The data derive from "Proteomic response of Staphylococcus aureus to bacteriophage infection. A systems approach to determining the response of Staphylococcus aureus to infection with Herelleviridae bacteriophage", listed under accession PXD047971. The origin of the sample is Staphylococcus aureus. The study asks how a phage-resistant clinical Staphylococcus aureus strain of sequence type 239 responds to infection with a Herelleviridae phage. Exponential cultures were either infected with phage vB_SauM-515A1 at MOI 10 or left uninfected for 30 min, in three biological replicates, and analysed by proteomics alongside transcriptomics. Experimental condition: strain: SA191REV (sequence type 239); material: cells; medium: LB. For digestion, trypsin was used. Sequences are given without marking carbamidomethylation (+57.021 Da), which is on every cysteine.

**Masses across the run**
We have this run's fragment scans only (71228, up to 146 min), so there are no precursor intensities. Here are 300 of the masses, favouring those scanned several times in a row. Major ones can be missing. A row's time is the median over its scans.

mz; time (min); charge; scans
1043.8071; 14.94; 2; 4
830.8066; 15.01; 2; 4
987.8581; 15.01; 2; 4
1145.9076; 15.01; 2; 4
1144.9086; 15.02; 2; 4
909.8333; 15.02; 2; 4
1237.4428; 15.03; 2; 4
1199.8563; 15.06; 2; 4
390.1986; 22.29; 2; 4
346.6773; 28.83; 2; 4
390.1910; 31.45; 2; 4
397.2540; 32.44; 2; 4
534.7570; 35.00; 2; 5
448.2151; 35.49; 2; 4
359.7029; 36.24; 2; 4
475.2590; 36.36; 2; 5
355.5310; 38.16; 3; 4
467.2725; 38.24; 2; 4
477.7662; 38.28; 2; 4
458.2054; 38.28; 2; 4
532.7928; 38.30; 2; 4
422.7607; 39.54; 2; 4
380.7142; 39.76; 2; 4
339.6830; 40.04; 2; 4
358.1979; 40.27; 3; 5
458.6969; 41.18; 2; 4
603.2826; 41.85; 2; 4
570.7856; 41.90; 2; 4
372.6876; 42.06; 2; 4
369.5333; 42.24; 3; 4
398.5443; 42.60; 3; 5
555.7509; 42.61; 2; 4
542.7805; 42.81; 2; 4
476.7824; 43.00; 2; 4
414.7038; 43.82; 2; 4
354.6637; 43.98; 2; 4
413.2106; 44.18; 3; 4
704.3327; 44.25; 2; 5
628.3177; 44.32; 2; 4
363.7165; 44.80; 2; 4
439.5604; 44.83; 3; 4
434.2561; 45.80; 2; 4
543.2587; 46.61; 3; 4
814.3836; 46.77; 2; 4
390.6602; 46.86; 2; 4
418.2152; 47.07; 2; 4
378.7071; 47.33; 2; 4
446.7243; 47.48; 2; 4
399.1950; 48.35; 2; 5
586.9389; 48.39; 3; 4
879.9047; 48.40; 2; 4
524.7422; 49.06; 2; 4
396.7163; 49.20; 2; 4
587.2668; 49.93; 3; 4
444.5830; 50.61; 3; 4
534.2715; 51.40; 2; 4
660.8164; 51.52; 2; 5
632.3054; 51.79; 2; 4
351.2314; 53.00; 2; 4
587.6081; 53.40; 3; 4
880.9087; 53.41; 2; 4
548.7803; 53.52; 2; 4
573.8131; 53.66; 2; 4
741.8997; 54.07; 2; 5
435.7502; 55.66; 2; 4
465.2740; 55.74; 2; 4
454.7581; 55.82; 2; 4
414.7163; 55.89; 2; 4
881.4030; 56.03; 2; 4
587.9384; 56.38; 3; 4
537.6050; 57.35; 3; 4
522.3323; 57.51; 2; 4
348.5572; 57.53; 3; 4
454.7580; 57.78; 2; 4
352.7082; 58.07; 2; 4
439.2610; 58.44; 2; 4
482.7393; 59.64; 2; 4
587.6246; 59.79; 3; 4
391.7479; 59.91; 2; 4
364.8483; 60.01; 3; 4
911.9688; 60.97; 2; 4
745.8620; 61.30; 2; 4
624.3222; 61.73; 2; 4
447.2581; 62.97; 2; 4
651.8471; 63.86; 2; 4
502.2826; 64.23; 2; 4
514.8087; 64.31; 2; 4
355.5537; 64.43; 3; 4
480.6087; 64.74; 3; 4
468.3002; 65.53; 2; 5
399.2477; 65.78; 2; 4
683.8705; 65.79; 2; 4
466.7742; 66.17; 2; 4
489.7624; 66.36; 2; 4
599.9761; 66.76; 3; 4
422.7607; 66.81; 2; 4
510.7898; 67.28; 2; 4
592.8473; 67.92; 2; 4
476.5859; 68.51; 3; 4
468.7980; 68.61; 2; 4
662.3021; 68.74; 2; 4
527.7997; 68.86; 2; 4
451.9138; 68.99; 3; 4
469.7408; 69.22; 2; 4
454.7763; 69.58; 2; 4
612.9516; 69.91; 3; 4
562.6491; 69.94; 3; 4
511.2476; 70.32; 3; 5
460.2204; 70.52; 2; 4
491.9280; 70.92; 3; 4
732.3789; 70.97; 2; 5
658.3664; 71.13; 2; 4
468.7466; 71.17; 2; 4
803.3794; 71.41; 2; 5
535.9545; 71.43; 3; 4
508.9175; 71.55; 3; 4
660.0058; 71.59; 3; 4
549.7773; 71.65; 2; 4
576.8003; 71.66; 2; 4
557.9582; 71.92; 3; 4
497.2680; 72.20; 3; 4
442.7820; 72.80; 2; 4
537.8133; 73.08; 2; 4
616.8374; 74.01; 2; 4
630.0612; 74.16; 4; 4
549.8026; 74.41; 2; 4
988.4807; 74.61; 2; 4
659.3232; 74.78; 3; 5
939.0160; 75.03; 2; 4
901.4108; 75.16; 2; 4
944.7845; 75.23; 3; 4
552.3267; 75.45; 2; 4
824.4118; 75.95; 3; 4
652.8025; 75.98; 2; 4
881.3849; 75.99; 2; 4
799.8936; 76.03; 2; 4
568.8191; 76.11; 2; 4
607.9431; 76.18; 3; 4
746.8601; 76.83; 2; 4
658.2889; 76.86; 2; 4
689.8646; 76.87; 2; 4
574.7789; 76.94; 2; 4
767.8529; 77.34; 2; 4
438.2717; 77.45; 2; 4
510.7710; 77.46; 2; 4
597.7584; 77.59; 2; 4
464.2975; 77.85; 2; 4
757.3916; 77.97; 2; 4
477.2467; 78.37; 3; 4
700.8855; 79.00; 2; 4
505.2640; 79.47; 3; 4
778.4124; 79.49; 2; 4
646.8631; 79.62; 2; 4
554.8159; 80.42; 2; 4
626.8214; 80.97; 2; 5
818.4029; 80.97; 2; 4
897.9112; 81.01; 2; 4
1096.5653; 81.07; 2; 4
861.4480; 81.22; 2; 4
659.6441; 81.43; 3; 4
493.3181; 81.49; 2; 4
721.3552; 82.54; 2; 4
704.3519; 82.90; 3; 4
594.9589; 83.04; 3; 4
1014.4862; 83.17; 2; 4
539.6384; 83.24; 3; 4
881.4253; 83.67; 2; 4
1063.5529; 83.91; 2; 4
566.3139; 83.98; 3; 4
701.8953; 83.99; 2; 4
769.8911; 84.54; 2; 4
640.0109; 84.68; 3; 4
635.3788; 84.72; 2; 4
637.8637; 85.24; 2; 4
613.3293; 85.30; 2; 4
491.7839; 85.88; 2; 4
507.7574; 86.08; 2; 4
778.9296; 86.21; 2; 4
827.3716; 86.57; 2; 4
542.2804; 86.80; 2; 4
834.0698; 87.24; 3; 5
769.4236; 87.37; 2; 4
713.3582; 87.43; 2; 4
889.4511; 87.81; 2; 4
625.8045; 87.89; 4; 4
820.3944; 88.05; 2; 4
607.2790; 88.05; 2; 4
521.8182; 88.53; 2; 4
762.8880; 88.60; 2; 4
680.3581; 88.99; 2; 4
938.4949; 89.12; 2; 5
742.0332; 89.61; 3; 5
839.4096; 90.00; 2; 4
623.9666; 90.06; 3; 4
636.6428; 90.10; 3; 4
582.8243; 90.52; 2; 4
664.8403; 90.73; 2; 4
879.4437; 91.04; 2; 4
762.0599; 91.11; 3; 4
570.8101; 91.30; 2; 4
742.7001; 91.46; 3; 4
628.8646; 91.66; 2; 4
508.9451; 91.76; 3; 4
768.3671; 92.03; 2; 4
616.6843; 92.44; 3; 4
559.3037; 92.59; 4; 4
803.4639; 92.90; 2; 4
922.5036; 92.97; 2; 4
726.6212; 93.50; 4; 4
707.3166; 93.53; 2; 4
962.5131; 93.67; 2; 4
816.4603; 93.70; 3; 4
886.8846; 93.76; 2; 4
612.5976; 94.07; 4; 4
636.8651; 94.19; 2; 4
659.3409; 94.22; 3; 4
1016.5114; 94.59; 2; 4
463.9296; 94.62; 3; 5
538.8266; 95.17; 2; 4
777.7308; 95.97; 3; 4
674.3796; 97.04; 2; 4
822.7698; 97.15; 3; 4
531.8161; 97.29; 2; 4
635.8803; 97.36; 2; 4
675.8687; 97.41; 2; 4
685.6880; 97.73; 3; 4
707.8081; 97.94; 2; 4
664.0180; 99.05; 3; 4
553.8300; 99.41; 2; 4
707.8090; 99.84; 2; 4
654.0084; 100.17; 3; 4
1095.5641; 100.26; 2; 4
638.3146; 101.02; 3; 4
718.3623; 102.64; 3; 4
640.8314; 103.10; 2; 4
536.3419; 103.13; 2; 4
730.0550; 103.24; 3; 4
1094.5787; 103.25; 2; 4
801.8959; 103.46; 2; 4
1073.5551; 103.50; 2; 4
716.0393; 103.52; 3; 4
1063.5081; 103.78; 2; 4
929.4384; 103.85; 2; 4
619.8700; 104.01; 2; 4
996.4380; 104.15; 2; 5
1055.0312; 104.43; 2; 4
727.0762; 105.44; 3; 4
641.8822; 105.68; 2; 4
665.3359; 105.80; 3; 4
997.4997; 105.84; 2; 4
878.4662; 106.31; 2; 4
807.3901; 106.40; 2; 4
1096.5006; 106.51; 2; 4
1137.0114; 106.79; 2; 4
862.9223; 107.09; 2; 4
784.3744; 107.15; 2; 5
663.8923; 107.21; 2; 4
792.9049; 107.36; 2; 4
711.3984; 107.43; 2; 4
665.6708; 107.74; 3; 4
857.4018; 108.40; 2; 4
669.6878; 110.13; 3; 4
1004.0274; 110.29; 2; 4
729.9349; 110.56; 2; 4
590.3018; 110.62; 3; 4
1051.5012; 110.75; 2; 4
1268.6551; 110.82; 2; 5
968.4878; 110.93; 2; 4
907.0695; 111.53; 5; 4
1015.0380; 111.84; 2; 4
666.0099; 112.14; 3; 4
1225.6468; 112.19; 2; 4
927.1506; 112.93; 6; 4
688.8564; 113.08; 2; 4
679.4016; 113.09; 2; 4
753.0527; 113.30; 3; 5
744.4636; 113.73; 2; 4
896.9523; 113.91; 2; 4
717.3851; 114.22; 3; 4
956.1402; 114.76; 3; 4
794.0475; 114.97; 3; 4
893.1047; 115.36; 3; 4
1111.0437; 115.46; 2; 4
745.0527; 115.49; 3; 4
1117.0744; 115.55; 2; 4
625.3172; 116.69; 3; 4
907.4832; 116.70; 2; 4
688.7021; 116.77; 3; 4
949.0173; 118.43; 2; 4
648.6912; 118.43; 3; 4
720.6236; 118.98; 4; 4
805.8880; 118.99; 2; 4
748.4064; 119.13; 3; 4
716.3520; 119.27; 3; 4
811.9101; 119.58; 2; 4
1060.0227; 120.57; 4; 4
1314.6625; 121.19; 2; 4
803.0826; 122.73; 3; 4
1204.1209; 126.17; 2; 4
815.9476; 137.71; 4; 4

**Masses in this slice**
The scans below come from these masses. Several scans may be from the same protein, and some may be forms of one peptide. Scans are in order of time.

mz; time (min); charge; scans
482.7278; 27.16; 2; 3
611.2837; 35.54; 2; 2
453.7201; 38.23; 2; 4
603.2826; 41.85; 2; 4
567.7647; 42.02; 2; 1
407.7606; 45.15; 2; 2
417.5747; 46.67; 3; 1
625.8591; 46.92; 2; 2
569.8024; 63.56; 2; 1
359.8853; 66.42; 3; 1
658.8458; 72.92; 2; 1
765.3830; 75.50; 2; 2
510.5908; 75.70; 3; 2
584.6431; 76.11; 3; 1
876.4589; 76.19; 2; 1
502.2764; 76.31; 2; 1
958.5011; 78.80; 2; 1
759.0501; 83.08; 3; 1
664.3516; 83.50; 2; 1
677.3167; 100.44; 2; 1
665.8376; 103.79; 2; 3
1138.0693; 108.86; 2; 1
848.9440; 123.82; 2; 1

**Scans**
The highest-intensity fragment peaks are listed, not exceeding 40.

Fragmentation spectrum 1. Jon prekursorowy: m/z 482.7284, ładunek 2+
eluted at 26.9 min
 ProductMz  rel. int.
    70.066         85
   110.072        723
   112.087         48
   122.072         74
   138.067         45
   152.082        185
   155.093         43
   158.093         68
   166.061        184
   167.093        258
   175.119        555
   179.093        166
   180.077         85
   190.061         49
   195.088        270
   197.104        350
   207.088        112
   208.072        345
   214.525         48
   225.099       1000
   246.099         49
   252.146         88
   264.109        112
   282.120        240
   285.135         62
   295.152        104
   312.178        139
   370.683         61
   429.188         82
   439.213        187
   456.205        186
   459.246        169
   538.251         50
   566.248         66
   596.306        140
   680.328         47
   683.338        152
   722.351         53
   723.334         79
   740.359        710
What each peak is: y1 +R at 175.119, y2 +H at 312.178, y3 +F at 459.246, y4 +H at 596.306, y5 +S at 683.338, y6 +G at 740.359, y6²⁺ at 370.683, y7²⁺ +H at 439.213, b2 +SH at 225.099, b3 +G at 282.120, y1-NH3 at 158.093, y2-NH3 at 295.152, y6-H2O at 722.351, y6-NH3 at 723.334, b2-H2O at 207.088, b3-H2O at 264.109, a2 at 197.104, HG-CO internal at 167.093, HG internal at 195.088, HF internal at 285.135, GSHF internal at 429.188, H immonium at 110.072, R-NH3 immonium at 112.087
Proposed peptides:
* SHGSHFHR (99%)
Source protein: Large ribosomal subunit protein uL3 (rplC, P60448)

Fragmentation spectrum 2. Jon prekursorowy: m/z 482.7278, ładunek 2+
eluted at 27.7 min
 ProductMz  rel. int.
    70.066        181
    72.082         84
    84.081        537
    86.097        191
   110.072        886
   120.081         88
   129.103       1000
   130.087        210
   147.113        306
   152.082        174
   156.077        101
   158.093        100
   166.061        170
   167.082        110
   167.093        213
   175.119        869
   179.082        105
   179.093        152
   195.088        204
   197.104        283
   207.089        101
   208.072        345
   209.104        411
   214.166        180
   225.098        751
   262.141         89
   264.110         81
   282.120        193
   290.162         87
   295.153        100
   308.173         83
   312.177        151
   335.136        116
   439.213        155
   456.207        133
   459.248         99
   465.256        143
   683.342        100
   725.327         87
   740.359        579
Same precursor as scan 1. Shared peaks include scan 1's b2, b3, y1, y2, y3, y5, y6 and y7²⁺.
What each peak is: y1 +R at 175.119, y2 +H at 312.177, y3 +F at 459.248, y5 +SH at 683.342, y6 +G at 740.359, y7²⁺ +H at 439.213, b2 +SH at 225.098, b3 +G at 282.120, y1-NH3 at 158.093, y2-NH3 at 295.153, b2-H2O at 207.089, b3-H2O at 264.110, a2 at 197.104, HG-CO internal at 167.093, HG internal at 195.088, H immonium at 110.072, F immonium at 120.081
Proposed peptides:
* SHGSHFHR (99%)
Source protein: Large ribosomal subunit protein uL3 (rplC, P60448)

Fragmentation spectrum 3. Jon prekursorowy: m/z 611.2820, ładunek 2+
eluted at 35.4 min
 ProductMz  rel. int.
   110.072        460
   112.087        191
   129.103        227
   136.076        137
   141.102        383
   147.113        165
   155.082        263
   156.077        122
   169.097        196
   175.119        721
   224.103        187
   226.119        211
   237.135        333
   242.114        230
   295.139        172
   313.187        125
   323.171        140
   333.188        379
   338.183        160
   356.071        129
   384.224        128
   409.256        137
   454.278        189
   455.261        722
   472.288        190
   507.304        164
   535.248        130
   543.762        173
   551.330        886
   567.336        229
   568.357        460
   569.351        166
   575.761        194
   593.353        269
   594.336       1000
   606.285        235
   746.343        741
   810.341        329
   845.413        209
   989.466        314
What each peak is: y1 +R at 175.119, y3 +AS at 333.188, y5 +SD at 535.248, y6 +A at 606.285, y8 +GM[+15.9949] at 810.341, y12²⁺ at 575.761, b2 +AP at 169.097, b3 +G at 226.119, y8-CH4SO at 746.343, y9-CH4SO at 845.413, y11-CH4SO at 989.466, y12-CH4SO²⁺ at 543.762, b4-H2O at 295.139, a2 at 141.102, PGS-H2O internal at 224.103, PGS internal at 242.114, R-NH3 immonium at 112.087
Proposed peptides:
* APGSVGM[+15.9949]ASDASR (99%)
Source protein: Large ribosomal subunit protein uL3 (rplC, P60448)

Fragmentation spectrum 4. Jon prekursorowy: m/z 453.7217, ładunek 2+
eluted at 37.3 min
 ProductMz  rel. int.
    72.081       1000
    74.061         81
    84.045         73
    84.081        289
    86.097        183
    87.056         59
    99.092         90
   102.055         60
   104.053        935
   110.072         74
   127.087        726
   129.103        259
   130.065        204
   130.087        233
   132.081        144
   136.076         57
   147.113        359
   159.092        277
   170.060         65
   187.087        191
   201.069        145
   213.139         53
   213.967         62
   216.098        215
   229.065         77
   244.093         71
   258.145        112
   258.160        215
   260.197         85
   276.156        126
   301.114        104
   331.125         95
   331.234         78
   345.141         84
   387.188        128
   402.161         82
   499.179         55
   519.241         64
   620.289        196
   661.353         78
What each peak is: y1 +K at 147.113, y2 +I at 260.197, y3 +A at 331.234, y6 +TND at 661.353, y1-H2O at 129.103, y1-NH3 at 130.087, b2-NH3 at 229.065, NDA internal at 301.114, TND internal at 331.125, TNDA internal at 402.161, T immonium at 74.061, K-NH3 immonium at 84.081, L/I immonium at 86.097, N immonium at 87.056, M immonium at 104.053
Proposed peptides:
* MNTNDAIK (99%)
Source protein: Ferric uptake regulation protein (fur, P0C1Q1)

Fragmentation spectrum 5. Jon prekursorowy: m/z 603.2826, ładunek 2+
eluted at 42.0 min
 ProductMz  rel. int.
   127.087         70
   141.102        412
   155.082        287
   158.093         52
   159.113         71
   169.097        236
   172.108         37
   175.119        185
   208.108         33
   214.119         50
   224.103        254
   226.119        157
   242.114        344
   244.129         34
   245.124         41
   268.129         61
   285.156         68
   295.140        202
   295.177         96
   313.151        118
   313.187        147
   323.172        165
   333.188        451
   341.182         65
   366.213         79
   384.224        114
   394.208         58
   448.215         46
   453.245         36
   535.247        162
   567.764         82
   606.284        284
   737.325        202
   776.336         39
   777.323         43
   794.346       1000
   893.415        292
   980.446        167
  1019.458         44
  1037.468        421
Compared with scan 3, the neutral mass is about 16.00 Da lighter. Shared peaks include scan 3's b2, b3, y1, y3, y5 and y6. Shifted by that mass, divided by the ion's charge: scan 3's y8 to 794.346, y12²⁺ to 567.764.
What each peak is: y1 +R at 175.119, y3 +AS at 333.188, y4 +D at 448.215, y5 +S at 535.247, y6 +A at 606.284, y7 +M at 737.325, y8 +G at 794.346, y9 +V at 893.415, y10 +S at 980.446, y11 +G at 1037.468, y12²⁺ +P at 567.764, b2 +AP at 169.097, b3 +G at 226.119, b4 +S at 313.151, y1-NH3 at 158.093, y2-NH3 at 245.124, y8-H2O at 776.336, y8-NH3 at 777.323, y11-H2O at 1019.458, b3-H2O at 208.108, b4-H2O at 295.140, b5-H2O at 394.208, a2 at 141.102, a4 at 285.156, PG-CO internal at 127.087, PG internal at 155.082, PGS-H2O internal at 224.103, PGS internal at 242.114, GSV internal at 244.129, PGSV internal at 341.182
Proposed peptides:
* APGSVGMASDASR (99%)
Source protein: Large ribosomal subunit protein uL3 (rplC, P60448)

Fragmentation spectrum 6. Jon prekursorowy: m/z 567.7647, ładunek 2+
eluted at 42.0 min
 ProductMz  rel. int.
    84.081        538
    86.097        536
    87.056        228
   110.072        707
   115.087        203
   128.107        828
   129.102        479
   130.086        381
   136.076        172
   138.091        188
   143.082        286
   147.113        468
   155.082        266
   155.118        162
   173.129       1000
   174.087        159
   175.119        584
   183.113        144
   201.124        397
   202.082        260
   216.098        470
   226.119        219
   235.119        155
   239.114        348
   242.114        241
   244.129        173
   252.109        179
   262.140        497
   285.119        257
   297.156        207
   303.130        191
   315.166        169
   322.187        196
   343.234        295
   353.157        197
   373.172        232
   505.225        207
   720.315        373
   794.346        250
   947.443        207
Against scan 5, the neutral mass is about 71.04 Da lighter. Shared peaks include that scan's y1 and y8. Shifted by that mass: that scan's b3 to 155.082 (b2 here), b4 to 242.114 (b3 here).
What each peak is: y1 +R at 175.119, y8 at 794.346, b2 +PG at 155.082, b3 +S at 242.114
Proposed peptides:
* PGSVGMASDASR (50%)
Source protein: Large ribosomal subunit protein uL3 (rplC, P60448), if the peptide is right

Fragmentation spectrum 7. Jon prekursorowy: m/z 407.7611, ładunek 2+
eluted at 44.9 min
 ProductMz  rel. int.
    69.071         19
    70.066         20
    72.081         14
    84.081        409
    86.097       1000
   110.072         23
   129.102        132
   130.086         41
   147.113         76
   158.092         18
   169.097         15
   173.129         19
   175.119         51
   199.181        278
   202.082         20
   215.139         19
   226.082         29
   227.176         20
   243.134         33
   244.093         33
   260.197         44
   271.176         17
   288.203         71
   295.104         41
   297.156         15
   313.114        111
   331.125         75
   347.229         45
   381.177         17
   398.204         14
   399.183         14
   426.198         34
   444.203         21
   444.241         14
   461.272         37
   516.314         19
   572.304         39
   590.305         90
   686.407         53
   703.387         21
What each peak is: y1 +R at 175.119, y2 +I at 288.203, y4 +VE at 516.314, y6 +GL at 686.407, y1-NH3 at 158.092, y2-NH3 at 271.176, b2-NH3 at 169.097, EI-CO internal at 215.139, EI internal at 243.134, V immonium at 72.081, K-NH3 immonium at 84.081, L/I immonium at 86.097
Proposed peptides:
* KGLVEIR (99%)
Source protein: Large ribosomal subunit protein uL3 (rplC, P60448)

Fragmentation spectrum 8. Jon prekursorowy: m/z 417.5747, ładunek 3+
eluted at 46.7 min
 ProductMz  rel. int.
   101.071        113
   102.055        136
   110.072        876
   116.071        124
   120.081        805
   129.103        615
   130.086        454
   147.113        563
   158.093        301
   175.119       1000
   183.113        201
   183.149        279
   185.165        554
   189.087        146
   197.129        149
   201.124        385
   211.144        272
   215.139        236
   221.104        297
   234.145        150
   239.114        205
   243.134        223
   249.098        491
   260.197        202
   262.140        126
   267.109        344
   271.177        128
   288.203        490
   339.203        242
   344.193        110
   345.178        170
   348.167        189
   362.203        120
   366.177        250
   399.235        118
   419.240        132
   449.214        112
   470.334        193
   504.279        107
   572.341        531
What each peak is: y1 +K at 147.113, y2 +S at 234.145, y3 +Q at 362.203, y5 +PI at 572.341, y1-H2O at 129.103, y1-NH3 at 130.086, y3-H2O at 344.193, y3-NH3 at 345.178, a2 at 185.165, PIQ internal at 339.203, Q immonium at 101.071, E immonium at 102.055, H immonium at 110.072
Proposed peptides:
* VIEVTHPIQSK (90%)
Source protein: Riboflavin biosynthesis protein (ribC, A0A2S6D8C3)

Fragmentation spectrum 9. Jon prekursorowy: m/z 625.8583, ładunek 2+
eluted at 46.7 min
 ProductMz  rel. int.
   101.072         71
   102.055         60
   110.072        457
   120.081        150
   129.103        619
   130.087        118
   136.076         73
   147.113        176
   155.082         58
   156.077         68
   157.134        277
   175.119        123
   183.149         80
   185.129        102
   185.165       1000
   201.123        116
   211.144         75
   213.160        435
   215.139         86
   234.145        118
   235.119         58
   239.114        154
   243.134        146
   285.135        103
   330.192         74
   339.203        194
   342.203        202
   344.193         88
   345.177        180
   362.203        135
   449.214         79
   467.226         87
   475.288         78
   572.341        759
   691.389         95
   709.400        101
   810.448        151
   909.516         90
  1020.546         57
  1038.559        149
The same neutral mass as scan 8, in a different charge state and at about the same time. The peaks in common include that scan's y1, y2, y3 and y5.
What each peak is: y1 +K at 147.113, y2 +S at 234.145, y3 +Q at 362.203, y4 +I at 475.288, y5 +P at 572.341, y6 +H at 709.400, y7 +T at 810.448, y8 +V at 909.516, y9 +E at 1038.559, b2 +VI at 213.160, b3 +E at 342.203, y1-H2O at 129.103, y1-NH3 at 130.087, y3-H2O at 344.193, y3-NH3 at 345.177, y6-H2O at 691.389, y9-H2O at 1020.546, a2 at 185.165, PI-CO internal at 183.149, VT internal at 201.123, PI internal at 211.144, IE-CO internal at 215.139, HP internal at 235.119, TH internal at 239.114, IE internal at 243.134, PIQ internal at 339.203, EVTH internal at 467.226, Q immonium at 101.072, E immonium at 102.055, H immonium at 110.072
Proposed peptides:
* VIEVTHPIQSK (99%)
Source protein: Riboflavin biosynthesis protein (ribC, A0A2S6D8C3)

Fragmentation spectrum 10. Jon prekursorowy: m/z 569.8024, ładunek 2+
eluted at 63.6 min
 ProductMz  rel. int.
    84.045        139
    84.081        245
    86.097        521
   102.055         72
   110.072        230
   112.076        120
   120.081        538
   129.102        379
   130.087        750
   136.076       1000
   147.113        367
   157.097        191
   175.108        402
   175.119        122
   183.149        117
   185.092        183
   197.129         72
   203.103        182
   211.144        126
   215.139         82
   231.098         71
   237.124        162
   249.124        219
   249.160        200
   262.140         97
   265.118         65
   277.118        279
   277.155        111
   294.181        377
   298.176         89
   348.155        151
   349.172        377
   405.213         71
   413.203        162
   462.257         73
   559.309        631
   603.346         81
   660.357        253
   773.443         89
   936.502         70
What each peak is: y1 +K at 147.113, y2 +D at 262.140, y3 +S at 349.172, y4 +L at 462.257, y5 +P at 559.309, y6 +T at 660.357, y7 +L at 773.443, y8 +Y at 936.502, b2 +TT at 203.103, y1-H2O at 129.102, y1-NH3 at 130.087, b2-H2O at 185.092, b3-H2O at 348.155, a2 at 175.108, PL-CO internal at 183.149, LT-H2O internal at 197.129, PL internal at 211.144, LT internal at 215.139, TY-CO internal at 237.124, YL-CO internal at 249.160, TY internal at 265.118, YL internal at 277.155, PLS internal at 298.176, PLSD internal at 413.203, K-NH3 immonium at 84.081, L/I immonium at 86.097, Y immonium at 136.076
Proposed peptides:
* TTYLTPLSDK (99%)
Source protein: Riboflavin biosynthesis protein (ribC, A0A2S6D8C3)

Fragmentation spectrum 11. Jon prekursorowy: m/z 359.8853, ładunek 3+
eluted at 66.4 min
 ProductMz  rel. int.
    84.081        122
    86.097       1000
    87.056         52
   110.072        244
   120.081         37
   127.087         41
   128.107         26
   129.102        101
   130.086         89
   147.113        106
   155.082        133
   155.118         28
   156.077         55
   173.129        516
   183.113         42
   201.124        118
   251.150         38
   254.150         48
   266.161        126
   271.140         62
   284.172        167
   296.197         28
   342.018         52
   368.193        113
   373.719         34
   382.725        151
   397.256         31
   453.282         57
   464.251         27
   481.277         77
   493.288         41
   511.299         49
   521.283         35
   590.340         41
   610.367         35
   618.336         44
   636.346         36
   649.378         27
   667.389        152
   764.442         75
What each peak is: y1 +K at 147.113, y2 +H at 284.172, y3 +I at 397.256, y4 +N at 511.299, y5 +V at 610.367, y6 +G at 667.389, y7 +P at 764.442, y7²⁺ at 382.725, b2 +LS at 201.124, y1-H2O at 129.102, y1-NH3 at 130.086, y2-H2O at 266.161, y4-H2O at 493.288, b2-H2O at 183.113, b3-H2O at 296.197, a2 at 173.129, PG-CO internal at 127.087, PG internal at 155.082, IH internal at 251.150, PGV internal at 254.150, GVN internal at 271.140, PGVN internal at 368.193, PGVNI internal at 481.277, PGVNIH internal at 618.336, K-NH3 immonium at 84.081, L/I immonium at 86.097, N immonium at 87.056, H immonium at 110.072
Proposed peptides:
* LSLPGVNIHK (99%)
Source protein: Ferric uptake regulation protein (fur, P0C1Q1)

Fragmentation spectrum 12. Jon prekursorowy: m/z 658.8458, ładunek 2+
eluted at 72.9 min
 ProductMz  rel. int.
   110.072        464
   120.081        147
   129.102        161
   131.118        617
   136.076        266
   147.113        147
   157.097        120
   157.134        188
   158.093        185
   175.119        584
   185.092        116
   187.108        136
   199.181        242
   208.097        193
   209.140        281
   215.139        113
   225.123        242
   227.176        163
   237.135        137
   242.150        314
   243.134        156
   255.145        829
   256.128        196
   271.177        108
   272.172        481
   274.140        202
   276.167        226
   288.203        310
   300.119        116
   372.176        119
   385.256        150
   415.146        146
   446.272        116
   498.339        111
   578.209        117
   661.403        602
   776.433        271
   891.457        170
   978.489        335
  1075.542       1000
What each peak is: y1 +R at 175.119, y2 +P at 272.172, y3 +L at 385.256, y4 +L at 498.339, y5 +Y at 661.403, y6 +D at 776.433, y7 +D at 891.457, y8 +S at 978.489, y9 +P at 1075.542, b2 +IQ at 242.150, y1-NH3 at 158.093, y2-NH3 at 255.145, b2-NH3 at 225.123, PS-CO internal at 157.097, PS internal at 185.092, LL-CO internal at 199.181, LL internal at 227.176, PSD internal at 300.119, PSDD internal at 415.146, PSDDY internal at 578.209, Y immonium at 136.076
Proposed peptides:
* IQPSDDYLLPR (99%)
Source protein: Riboflavin biosynthesis protein (ribC, A0A2S6D8C3)

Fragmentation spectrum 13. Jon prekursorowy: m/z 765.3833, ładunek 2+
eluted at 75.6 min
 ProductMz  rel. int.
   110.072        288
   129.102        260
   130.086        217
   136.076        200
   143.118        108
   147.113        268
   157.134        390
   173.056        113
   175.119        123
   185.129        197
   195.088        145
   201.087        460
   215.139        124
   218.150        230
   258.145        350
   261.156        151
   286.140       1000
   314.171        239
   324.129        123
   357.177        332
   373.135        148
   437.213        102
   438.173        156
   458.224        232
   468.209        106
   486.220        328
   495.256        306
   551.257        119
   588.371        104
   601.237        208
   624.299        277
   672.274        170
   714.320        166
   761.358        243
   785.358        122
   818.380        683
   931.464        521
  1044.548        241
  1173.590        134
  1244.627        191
What each peak is: y1 +K at 147.113, y2 +A at 218.150, y4 +NY at 495.256, y5 +E at 624.299, y6 +H at 761.358, y7 +G at 818.380, y8 +L at 931.464, y9 +I at 1044.548, y10 +E at 1173.590, y11 +A at 1244.627, b2 +DG at 173.056, b3 +I at 286.140, b4 +A at 357.177, b5 +E at 486.220, y1-H2O at 129.102, y1-NH3 at 130.086, b5-H2O at 468.209, a3 at 258.145, a5 at 458.224, IA-CO internal at 157.134, IA internal at 185.129, GH internal at 195.088, AE internal at 201.087, IAE internal at 314.171, GHE internal at 324.129, LGHE internal at 437.213, GHEN internal at 438.173, H immonium at 110.072, Y immonium at 136.076
Proposed peptides:
* DGIAEILGHENYAK (99%)
Source protein: Asp23/Gls24 family envelope stress response protein (E1948_05410, A0AAE2ZXX7)

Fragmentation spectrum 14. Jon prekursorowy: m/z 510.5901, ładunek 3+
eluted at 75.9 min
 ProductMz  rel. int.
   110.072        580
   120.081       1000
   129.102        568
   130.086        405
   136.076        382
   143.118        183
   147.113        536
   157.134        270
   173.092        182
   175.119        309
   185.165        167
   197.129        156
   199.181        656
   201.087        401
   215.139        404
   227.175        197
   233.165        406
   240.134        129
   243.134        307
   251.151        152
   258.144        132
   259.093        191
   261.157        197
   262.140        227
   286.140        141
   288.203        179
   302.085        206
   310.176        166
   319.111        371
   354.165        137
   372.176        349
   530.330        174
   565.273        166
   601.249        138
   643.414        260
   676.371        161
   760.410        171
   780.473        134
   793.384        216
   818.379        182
Same neutral mass as scan 13, in a different charge state and at about the same time. Recurring here: that scan's b3, y1 and y7.
What each peak is: y1 +K at 147.113, y7 at 818.379, b3 +DGI at 286.140, y1-H2O at 129.102, y1-NH3 at 130.086, y6-H2O²⁺ at 372.176, a3 at 258.144, H immonium at 110.072, Y immonium at 136.076
Proposed peptides:
* DGIAEILGHENYAK (60%)
Source protein: Asp23/Gls24 family envelope stress response protein (E1948_05410, A0AAE2ZXX7), if the peptide is right

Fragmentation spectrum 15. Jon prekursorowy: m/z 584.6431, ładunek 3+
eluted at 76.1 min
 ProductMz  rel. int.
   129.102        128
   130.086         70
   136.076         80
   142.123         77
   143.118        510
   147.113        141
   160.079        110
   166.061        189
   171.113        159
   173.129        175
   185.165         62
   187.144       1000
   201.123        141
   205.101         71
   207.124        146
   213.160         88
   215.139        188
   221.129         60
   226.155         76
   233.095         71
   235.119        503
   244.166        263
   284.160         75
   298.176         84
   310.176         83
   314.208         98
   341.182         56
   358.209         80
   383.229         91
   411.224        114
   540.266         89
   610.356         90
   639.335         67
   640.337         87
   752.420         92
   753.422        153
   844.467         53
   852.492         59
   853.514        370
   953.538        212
What each peak is: y1 +K at 147.113, y2 +P at 244.166, y3 +N at 358.209, y8 at 853.514, b2 +AV at 171.113, y1-H2O at 129.102, y1-NH3 at 130.086, y2-H2O at 226.155, y3-NH3 at 341.182, a2 at 143.118, PSV internal at 284.160, PSVV internal at 383.229, PSVVLN internal at 610.356
Proposed peptides:
* AVMTFDPHPSVVLNPK (90%)
Source protein: Riboflavin biosynthesis protein (ribC, A0A2S6D8C3)
Probable second peptide in the scan: TITVLVETYK (2+), giving b2 at 215.139, y2 at 310.176, y3 at 411.224, y4 at 540.266, y5 at 639.335, y6 at 752.420

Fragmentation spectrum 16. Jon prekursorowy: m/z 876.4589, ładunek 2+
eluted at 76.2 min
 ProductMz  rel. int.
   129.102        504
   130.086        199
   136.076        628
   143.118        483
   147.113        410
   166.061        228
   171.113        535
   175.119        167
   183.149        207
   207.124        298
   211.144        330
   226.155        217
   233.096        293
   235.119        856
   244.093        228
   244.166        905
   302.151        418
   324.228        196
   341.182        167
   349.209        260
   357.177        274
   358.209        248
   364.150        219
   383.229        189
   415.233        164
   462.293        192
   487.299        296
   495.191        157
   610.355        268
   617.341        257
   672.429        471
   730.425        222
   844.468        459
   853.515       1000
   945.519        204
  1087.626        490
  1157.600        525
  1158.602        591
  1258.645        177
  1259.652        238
The same neutral mass as scan 15, at another charge and at about the same time. Recurring here: that scan's b2, y1, y2, y3 and y8.
What each peak is: y1 +K at 147.113, y2 +P at 244.166, y3 +N at 358.209, y8 at 853.515, y10 +PH at 1087.626, b2 +AV at 171.113, b3 +M at 302.151, y1-H2O at 129.102, y1-NH3 at 130.086, y2-H2O at 226.155, y3-NH3 at 341.182, a2 at 143.118, TFD internal at 364.150, PSVV internal at 383.229, MTFD internal at 495.191, PSVVLN internal at 610.355, PHPSVV internal at 617.341
Proposed peptides:
* AVMTFDPHPSVVLNPK (90%)
Source protein: Riboflavin biosynthesis protein (ribC, A0A2S6D8C3)

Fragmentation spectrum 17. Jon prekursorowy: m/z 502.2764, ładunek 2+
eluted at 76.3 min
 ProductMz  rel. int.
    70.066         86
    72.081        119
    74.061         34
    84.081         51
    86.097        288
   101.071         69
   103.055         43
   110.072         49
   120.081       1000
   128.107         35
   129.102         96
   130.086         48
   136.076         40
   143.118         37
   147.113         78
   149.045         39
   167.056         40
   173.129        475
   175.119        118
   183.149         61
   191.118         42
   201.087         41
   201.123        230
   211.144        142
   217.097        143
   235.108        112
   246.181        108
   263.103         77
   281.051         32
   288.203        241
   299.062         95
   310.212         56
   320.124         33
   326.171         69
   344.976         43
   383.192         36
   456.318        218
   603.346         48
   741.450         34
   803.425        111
What each peak is: y1 +K at 147.113, y2 +V at 246.181, y4 +PL at 456.318, y7 +GID at 741.450, b2 +FD at 263.103, b3 +G at 320.124, y1-H2O at 129.102, y1-NH3 at 130.086, a2 at 235.108, PL-CO internal at 183.149, PL internal at 211.144, PLV internal at 310.212, IDP internal at 326.171, GIDP internal at 383.192, P immonium at 70.066, V immonium at 72.081, K-NH3 immonium at 84.081, L/I immonium at 86.097, F immonium at 120.081
Proposed peptides:
* FDGIDPLVK (99%)
Source protein: Riboflavin biosynthesis protein (ribC, A0A2S6D8C3)

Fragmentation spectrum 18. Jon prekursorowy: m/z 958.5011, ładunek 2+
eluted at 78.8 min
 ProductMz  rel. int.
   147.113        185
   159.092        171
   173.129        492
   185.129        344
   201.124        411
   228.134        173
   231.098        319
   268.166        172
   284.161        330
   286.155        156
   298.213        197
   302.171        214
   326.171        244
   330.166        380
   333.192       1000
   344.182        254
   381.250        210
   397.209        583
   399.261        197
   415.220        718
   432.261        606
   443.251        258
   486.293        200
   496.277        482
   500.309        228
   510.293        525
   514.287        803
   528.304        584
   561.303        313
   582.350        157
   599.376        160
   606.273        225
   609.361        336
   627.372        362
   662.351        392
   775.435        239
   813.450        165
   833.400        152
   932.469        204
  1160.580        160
What each peak is: y1 +K at 147.113, y5 at 606.273, y7 +QV at 833.400, y8 +V at 932.469, y10 +EV at 1160.580, b2 +TV at 201.124, b3 +T at 302.171, b3-H2O at 284.161, a2 at 173.129
Proposed peptides:
* TVTVQNLEVVQVDTENK (90%)
Source protein: Large ribosomal subunit protein uL3 (rplC, P60448)

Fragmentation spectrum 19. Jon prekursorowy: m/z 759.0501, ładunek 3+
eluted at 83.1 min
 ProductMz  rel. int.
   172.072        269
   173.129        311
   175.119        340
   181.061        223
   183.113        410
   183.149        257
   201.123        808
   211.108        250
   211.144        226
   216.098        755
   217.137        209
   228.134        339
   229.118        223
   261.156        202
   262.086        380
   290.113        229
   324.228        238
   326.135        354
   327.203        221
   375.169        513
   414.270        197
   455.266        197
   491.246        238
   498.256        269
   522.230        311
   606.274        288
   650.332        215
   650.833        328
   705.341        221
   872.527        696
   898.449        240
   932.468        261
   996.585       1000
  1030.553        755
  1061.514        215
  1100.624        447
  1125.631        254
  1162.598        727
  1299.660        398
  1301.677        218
What each peak is: y2 +NK at 261.156, y4 +TE at 491.246, y5 +D at 606.274, y6 +V at 705.341, y8 +VQ at 932.468
Proposed peptides:
* MGGNTVTVQNLEVVQVDTENK (90%)
Source protein: Large ribosomal subunit protein uL3 (rplC, P60448)

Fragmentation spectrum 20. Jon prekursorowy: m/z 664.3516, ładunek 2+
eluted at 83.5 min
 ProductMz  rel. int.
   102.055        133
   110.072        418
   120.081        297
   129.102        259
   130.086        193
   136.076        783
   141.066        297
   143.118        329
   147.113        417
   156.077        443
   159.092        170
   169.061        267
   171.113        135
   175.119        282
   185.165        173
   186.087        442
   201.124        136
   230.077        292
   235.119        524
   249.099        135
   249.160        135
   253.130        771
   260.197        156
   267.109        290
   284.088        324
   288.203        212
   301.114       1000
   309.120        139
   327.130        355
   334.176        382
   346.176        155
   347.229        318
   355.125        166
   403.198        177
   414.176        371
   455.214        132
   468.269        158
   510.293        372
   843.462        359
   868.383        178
What each peak is: y1 +K at 147.113, y2 +I at 260.197, y3 +S at 347.229, y4 +Y at 510.293, y7 +GYI at 843.462, b2 +AN at 186.087, b3 +D at 301.114, y1-H2O at 129.102, y1-NH3 at 130.086, b2-NH3 at 169.061, b3-NH3 at 284.088, b4-NH3 at 355.125, LGY internal at 334.176, Y immonium at 136.076
Proposed peptides:
* ANDALGYIYSIK (99%)
Source protein: Riboflavin biosynthesis protein (ribC, A0A2S6D8C3)

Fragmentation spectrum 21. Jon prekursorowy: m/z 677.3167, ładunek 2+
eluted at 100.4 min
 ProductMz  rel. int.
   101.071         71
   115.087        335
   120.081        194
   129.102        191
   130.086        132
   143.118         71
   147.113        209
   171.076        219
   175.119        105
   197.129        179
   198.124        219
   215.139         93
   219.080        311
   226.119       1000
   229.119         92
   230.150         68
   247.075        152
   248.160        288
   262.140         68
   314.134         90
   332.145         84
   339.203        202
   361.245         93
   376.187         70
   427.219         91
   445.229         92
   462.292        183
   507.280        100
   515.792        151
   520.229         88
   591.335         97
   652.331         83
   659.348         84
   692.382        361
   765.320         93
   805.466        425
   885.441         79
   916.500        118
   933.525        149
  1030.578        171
What each peak is: y1 +K at 147.113, y2 +D at 262.140, y4 +EE at 520.229, b2 +DM at 247.075, y1-H2O at 129.102, y1-NH3 at 130.086, a2 at 219.080, F immonium at 120.081
Proposed peptides:
* DMLDIFVEEDK (90%)
Source protein: Ferric uptake regulation protein (fur, P0C1Q1)

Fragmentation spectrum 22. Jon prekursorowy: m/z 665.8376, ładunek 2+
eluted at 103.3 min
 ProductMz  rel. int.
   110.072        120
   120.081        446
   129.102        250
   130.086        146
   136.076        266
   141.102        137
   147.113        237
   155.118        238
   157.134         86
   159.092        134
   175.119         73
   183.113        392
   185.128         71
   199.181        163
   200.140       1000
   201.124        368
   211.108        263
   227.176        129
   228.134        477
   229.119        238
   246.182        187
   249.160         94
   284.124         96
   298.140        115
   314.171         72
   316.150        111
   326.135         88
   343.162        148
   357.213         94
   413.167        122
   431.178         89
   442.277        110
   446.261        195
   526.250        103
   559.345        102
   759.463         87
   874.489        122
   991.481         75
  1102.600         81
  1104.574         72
What each peak is: y1 +K at 147.113, b2 +EV at 229.119, y1-H2O at 129.102, y1-NH3 at 130.086, b2-H2O at 211.108, a2 at 201.124, F immonium at 120.081
Proposed peptides:
* EVIAGFDFTFGK (60%)
Source protein: Riboflavin biosynthesis protein (ribC, A0A2S6D8C3), if the peptide is right

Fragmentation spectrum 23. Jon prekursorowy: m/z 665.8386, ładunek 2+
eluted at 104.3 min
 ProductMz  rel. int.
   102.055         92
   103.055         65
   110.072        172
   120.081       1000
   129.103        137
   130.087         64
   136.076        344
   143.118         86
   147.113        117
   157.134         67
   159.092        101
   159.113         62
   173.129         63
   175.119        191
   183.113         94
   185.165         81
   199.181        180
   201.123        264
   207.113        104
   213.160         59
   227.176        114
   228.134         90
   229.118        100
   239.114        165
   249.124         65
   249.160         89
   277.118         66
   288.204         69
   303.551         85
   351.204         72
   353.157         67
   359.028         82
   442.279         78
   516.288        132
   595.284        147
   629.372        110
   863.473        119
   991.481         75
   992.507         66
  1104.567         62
What each peak is: y1 +K at 147.113, y3 +FG at 351.204, b2 +EV at 229.118, y1-H2O at 129.103, y1-NH3 at 130.087, a1 at 102.055, a2 at 201.123, F immonium at 120.081
Proposed peptides:
* EVIAGFDFTFGK (90%)
Source protein: Riboflavin biosynthesis protein (ribC, A0A2S6D8C3)

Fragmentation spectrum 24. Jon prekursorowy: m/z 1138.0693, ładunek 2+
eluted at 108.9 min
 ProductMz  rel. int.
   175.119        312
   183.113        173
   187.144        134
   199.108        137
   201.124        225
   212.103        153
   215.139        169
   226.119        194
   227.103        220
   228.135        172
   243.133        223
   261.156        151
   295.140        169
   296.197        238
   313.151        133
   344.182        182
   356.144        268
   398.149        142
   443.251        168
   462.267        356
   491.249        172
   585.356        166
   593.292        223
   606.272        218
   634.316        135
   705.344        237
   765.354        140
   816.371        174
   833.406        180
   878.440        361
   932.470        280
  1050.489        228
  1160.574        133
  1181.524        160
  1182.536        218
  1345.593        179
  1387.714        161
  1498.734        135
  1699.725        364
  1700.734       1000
The same neutral mass as scan 19, in a different charge state, but 26 min later. Recurring here: that scan's y2, y4, y5, y6 and y8.
What each peak is: y2 +NK at 261.156, y4 +TE at 491.249, y5 +D at 606.272, y6 +V at 705.344, y7 +Q at 833.406, y8 +V at 932.470, y10 +EV at 1160.574, y12 +NL at 1387.714, y7-NH3 at 816.371, y13-NH3 at 1498.734
Proposed peptides:
* MGGNTVTVQNLEVVQVDTENK (90%)
Source protein: Large ribosomal subunit protein uL3 (rplC, P60448)

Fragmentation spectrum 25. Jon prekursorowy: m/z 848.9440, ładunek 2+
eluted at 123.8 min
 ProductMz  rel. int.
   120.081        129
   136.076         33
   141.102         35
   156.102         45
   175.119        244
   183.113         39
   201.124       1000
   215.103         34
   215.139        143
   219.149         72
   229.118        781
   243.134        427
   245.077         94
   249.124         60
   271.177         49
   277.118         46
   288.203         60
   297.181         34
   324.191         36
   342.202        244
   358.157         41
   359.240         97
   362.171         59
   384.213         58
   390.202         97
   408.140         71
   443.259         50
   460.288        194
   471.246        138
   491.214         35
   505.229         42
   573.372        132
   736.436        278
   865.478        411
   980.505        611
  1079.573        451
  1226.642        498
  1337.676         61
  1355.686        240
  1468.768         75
What each peak is: y6 at 736.436, y8 +ED at 980.505, y11 +FVE at 1355.686, y12 +I at 1468.768, b2 +LD at 229.118, b3 +I at 342.202, y11-H2O at 1337.676, b3-H2O at 324.191, a2 at 201.124, ED internal at 245.077, FVEE internal at 505.229, F immonium at 120.081, Y immonium at 136.076
Proposed peptides:
* LDIFVEEDKYINAK (50%)
* LDIFEVEDKYINAK (5%)
The peaks leave doubt about the order of one residue pair.
Source protein: Ferric uptake regulation protein (fur, P0C1Q1), if the peptide is right

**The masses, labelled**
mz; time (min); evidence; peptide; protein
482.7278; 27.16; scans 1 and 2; SHGSHFHR; rplC
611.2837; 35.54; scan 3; APGSVGM[+15.9949]ASDASR; rplC
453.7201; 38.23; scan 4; MNTNDAIK; fur
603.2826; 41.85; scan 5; APGSVGMASDASR; rplC
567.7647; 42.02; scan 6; PGSVGMASDASR (uncertain); rplC, if the peptide is right
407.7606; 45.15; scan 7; KGLVEIR; rplC
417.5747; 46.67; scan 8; VIEVTHPIQSK; ribC
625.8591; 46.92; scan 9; VIEVTHPIQSK; ribC
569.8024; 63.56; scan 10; TTYLTPLSDK; ribC
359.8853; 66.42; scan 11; LSLPGVNIHK; fur
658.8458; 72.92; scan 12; IQPSDDYLLPR; ribC
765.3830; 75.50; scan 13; DGIAEILGHENYAK; Asp23/Gls24 family envelope stress response protein (A0AAE2ZXX7)
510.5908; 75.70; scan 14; DGIAEILGHENYAK (uncertain); Asp23/Gls24 family envelope stress response protein (A0AAE2ZXX7), if the peptide is right
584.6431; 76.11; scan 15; AVMTFDPHPSVVLNPK; ribC
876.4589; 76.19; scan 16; AVMTFDPHPSVVLNPK; ribC
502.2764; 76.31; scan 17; FDGIDPLVK; ribC
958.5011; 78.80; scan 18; TVTVQNLEVVQVDTENK; rplC
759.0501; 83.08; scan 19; MGGNTVTVQNLEVVQVDTENK; rplC
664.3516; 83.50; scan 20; ANDALGYIYSIK; ribC
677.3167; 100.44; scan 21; DMLDIFVEEDK; fur
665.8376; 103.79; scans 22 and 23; EVIAGFDFTFGK; ribC
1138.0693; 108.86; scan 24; MGGNTVTVQNLEVVQVDTENK; rplC
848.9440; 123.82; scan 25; LDIFVEEDKYINAK (uncertain); fur, if the peptide is right

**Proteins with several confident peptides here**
- Scans 1, 2, 3, 5, 7, 18, 19 and 24: 5 peptides of Large ribosomal subunit protein uL3 (rplC, P60448). These scans cover residues 142-162, 173-193 and 206-212 of its 220 residues. Scan 6 may belong here too.
- Scans 4, 11 and 21: 3 peptides of Ferric uptake regulation protein (fur, P0C1Q1). These scans cover residues 1-8, 23-33 and 113-122 of its 136 residues. Scan 25 may belong here too.
- Scans 8, 9, 10, 12, 15, 16, 17, 20 and 23: 7 peptides of Riboflavin biosynthesis protein (ribC, A0A2S6D8C3). These scans cover residues 3-13, 53-68, 72-81, 122-133, 180-191, 211-221 and 290-298 of its 323 residues. Scan 22 may belong here too.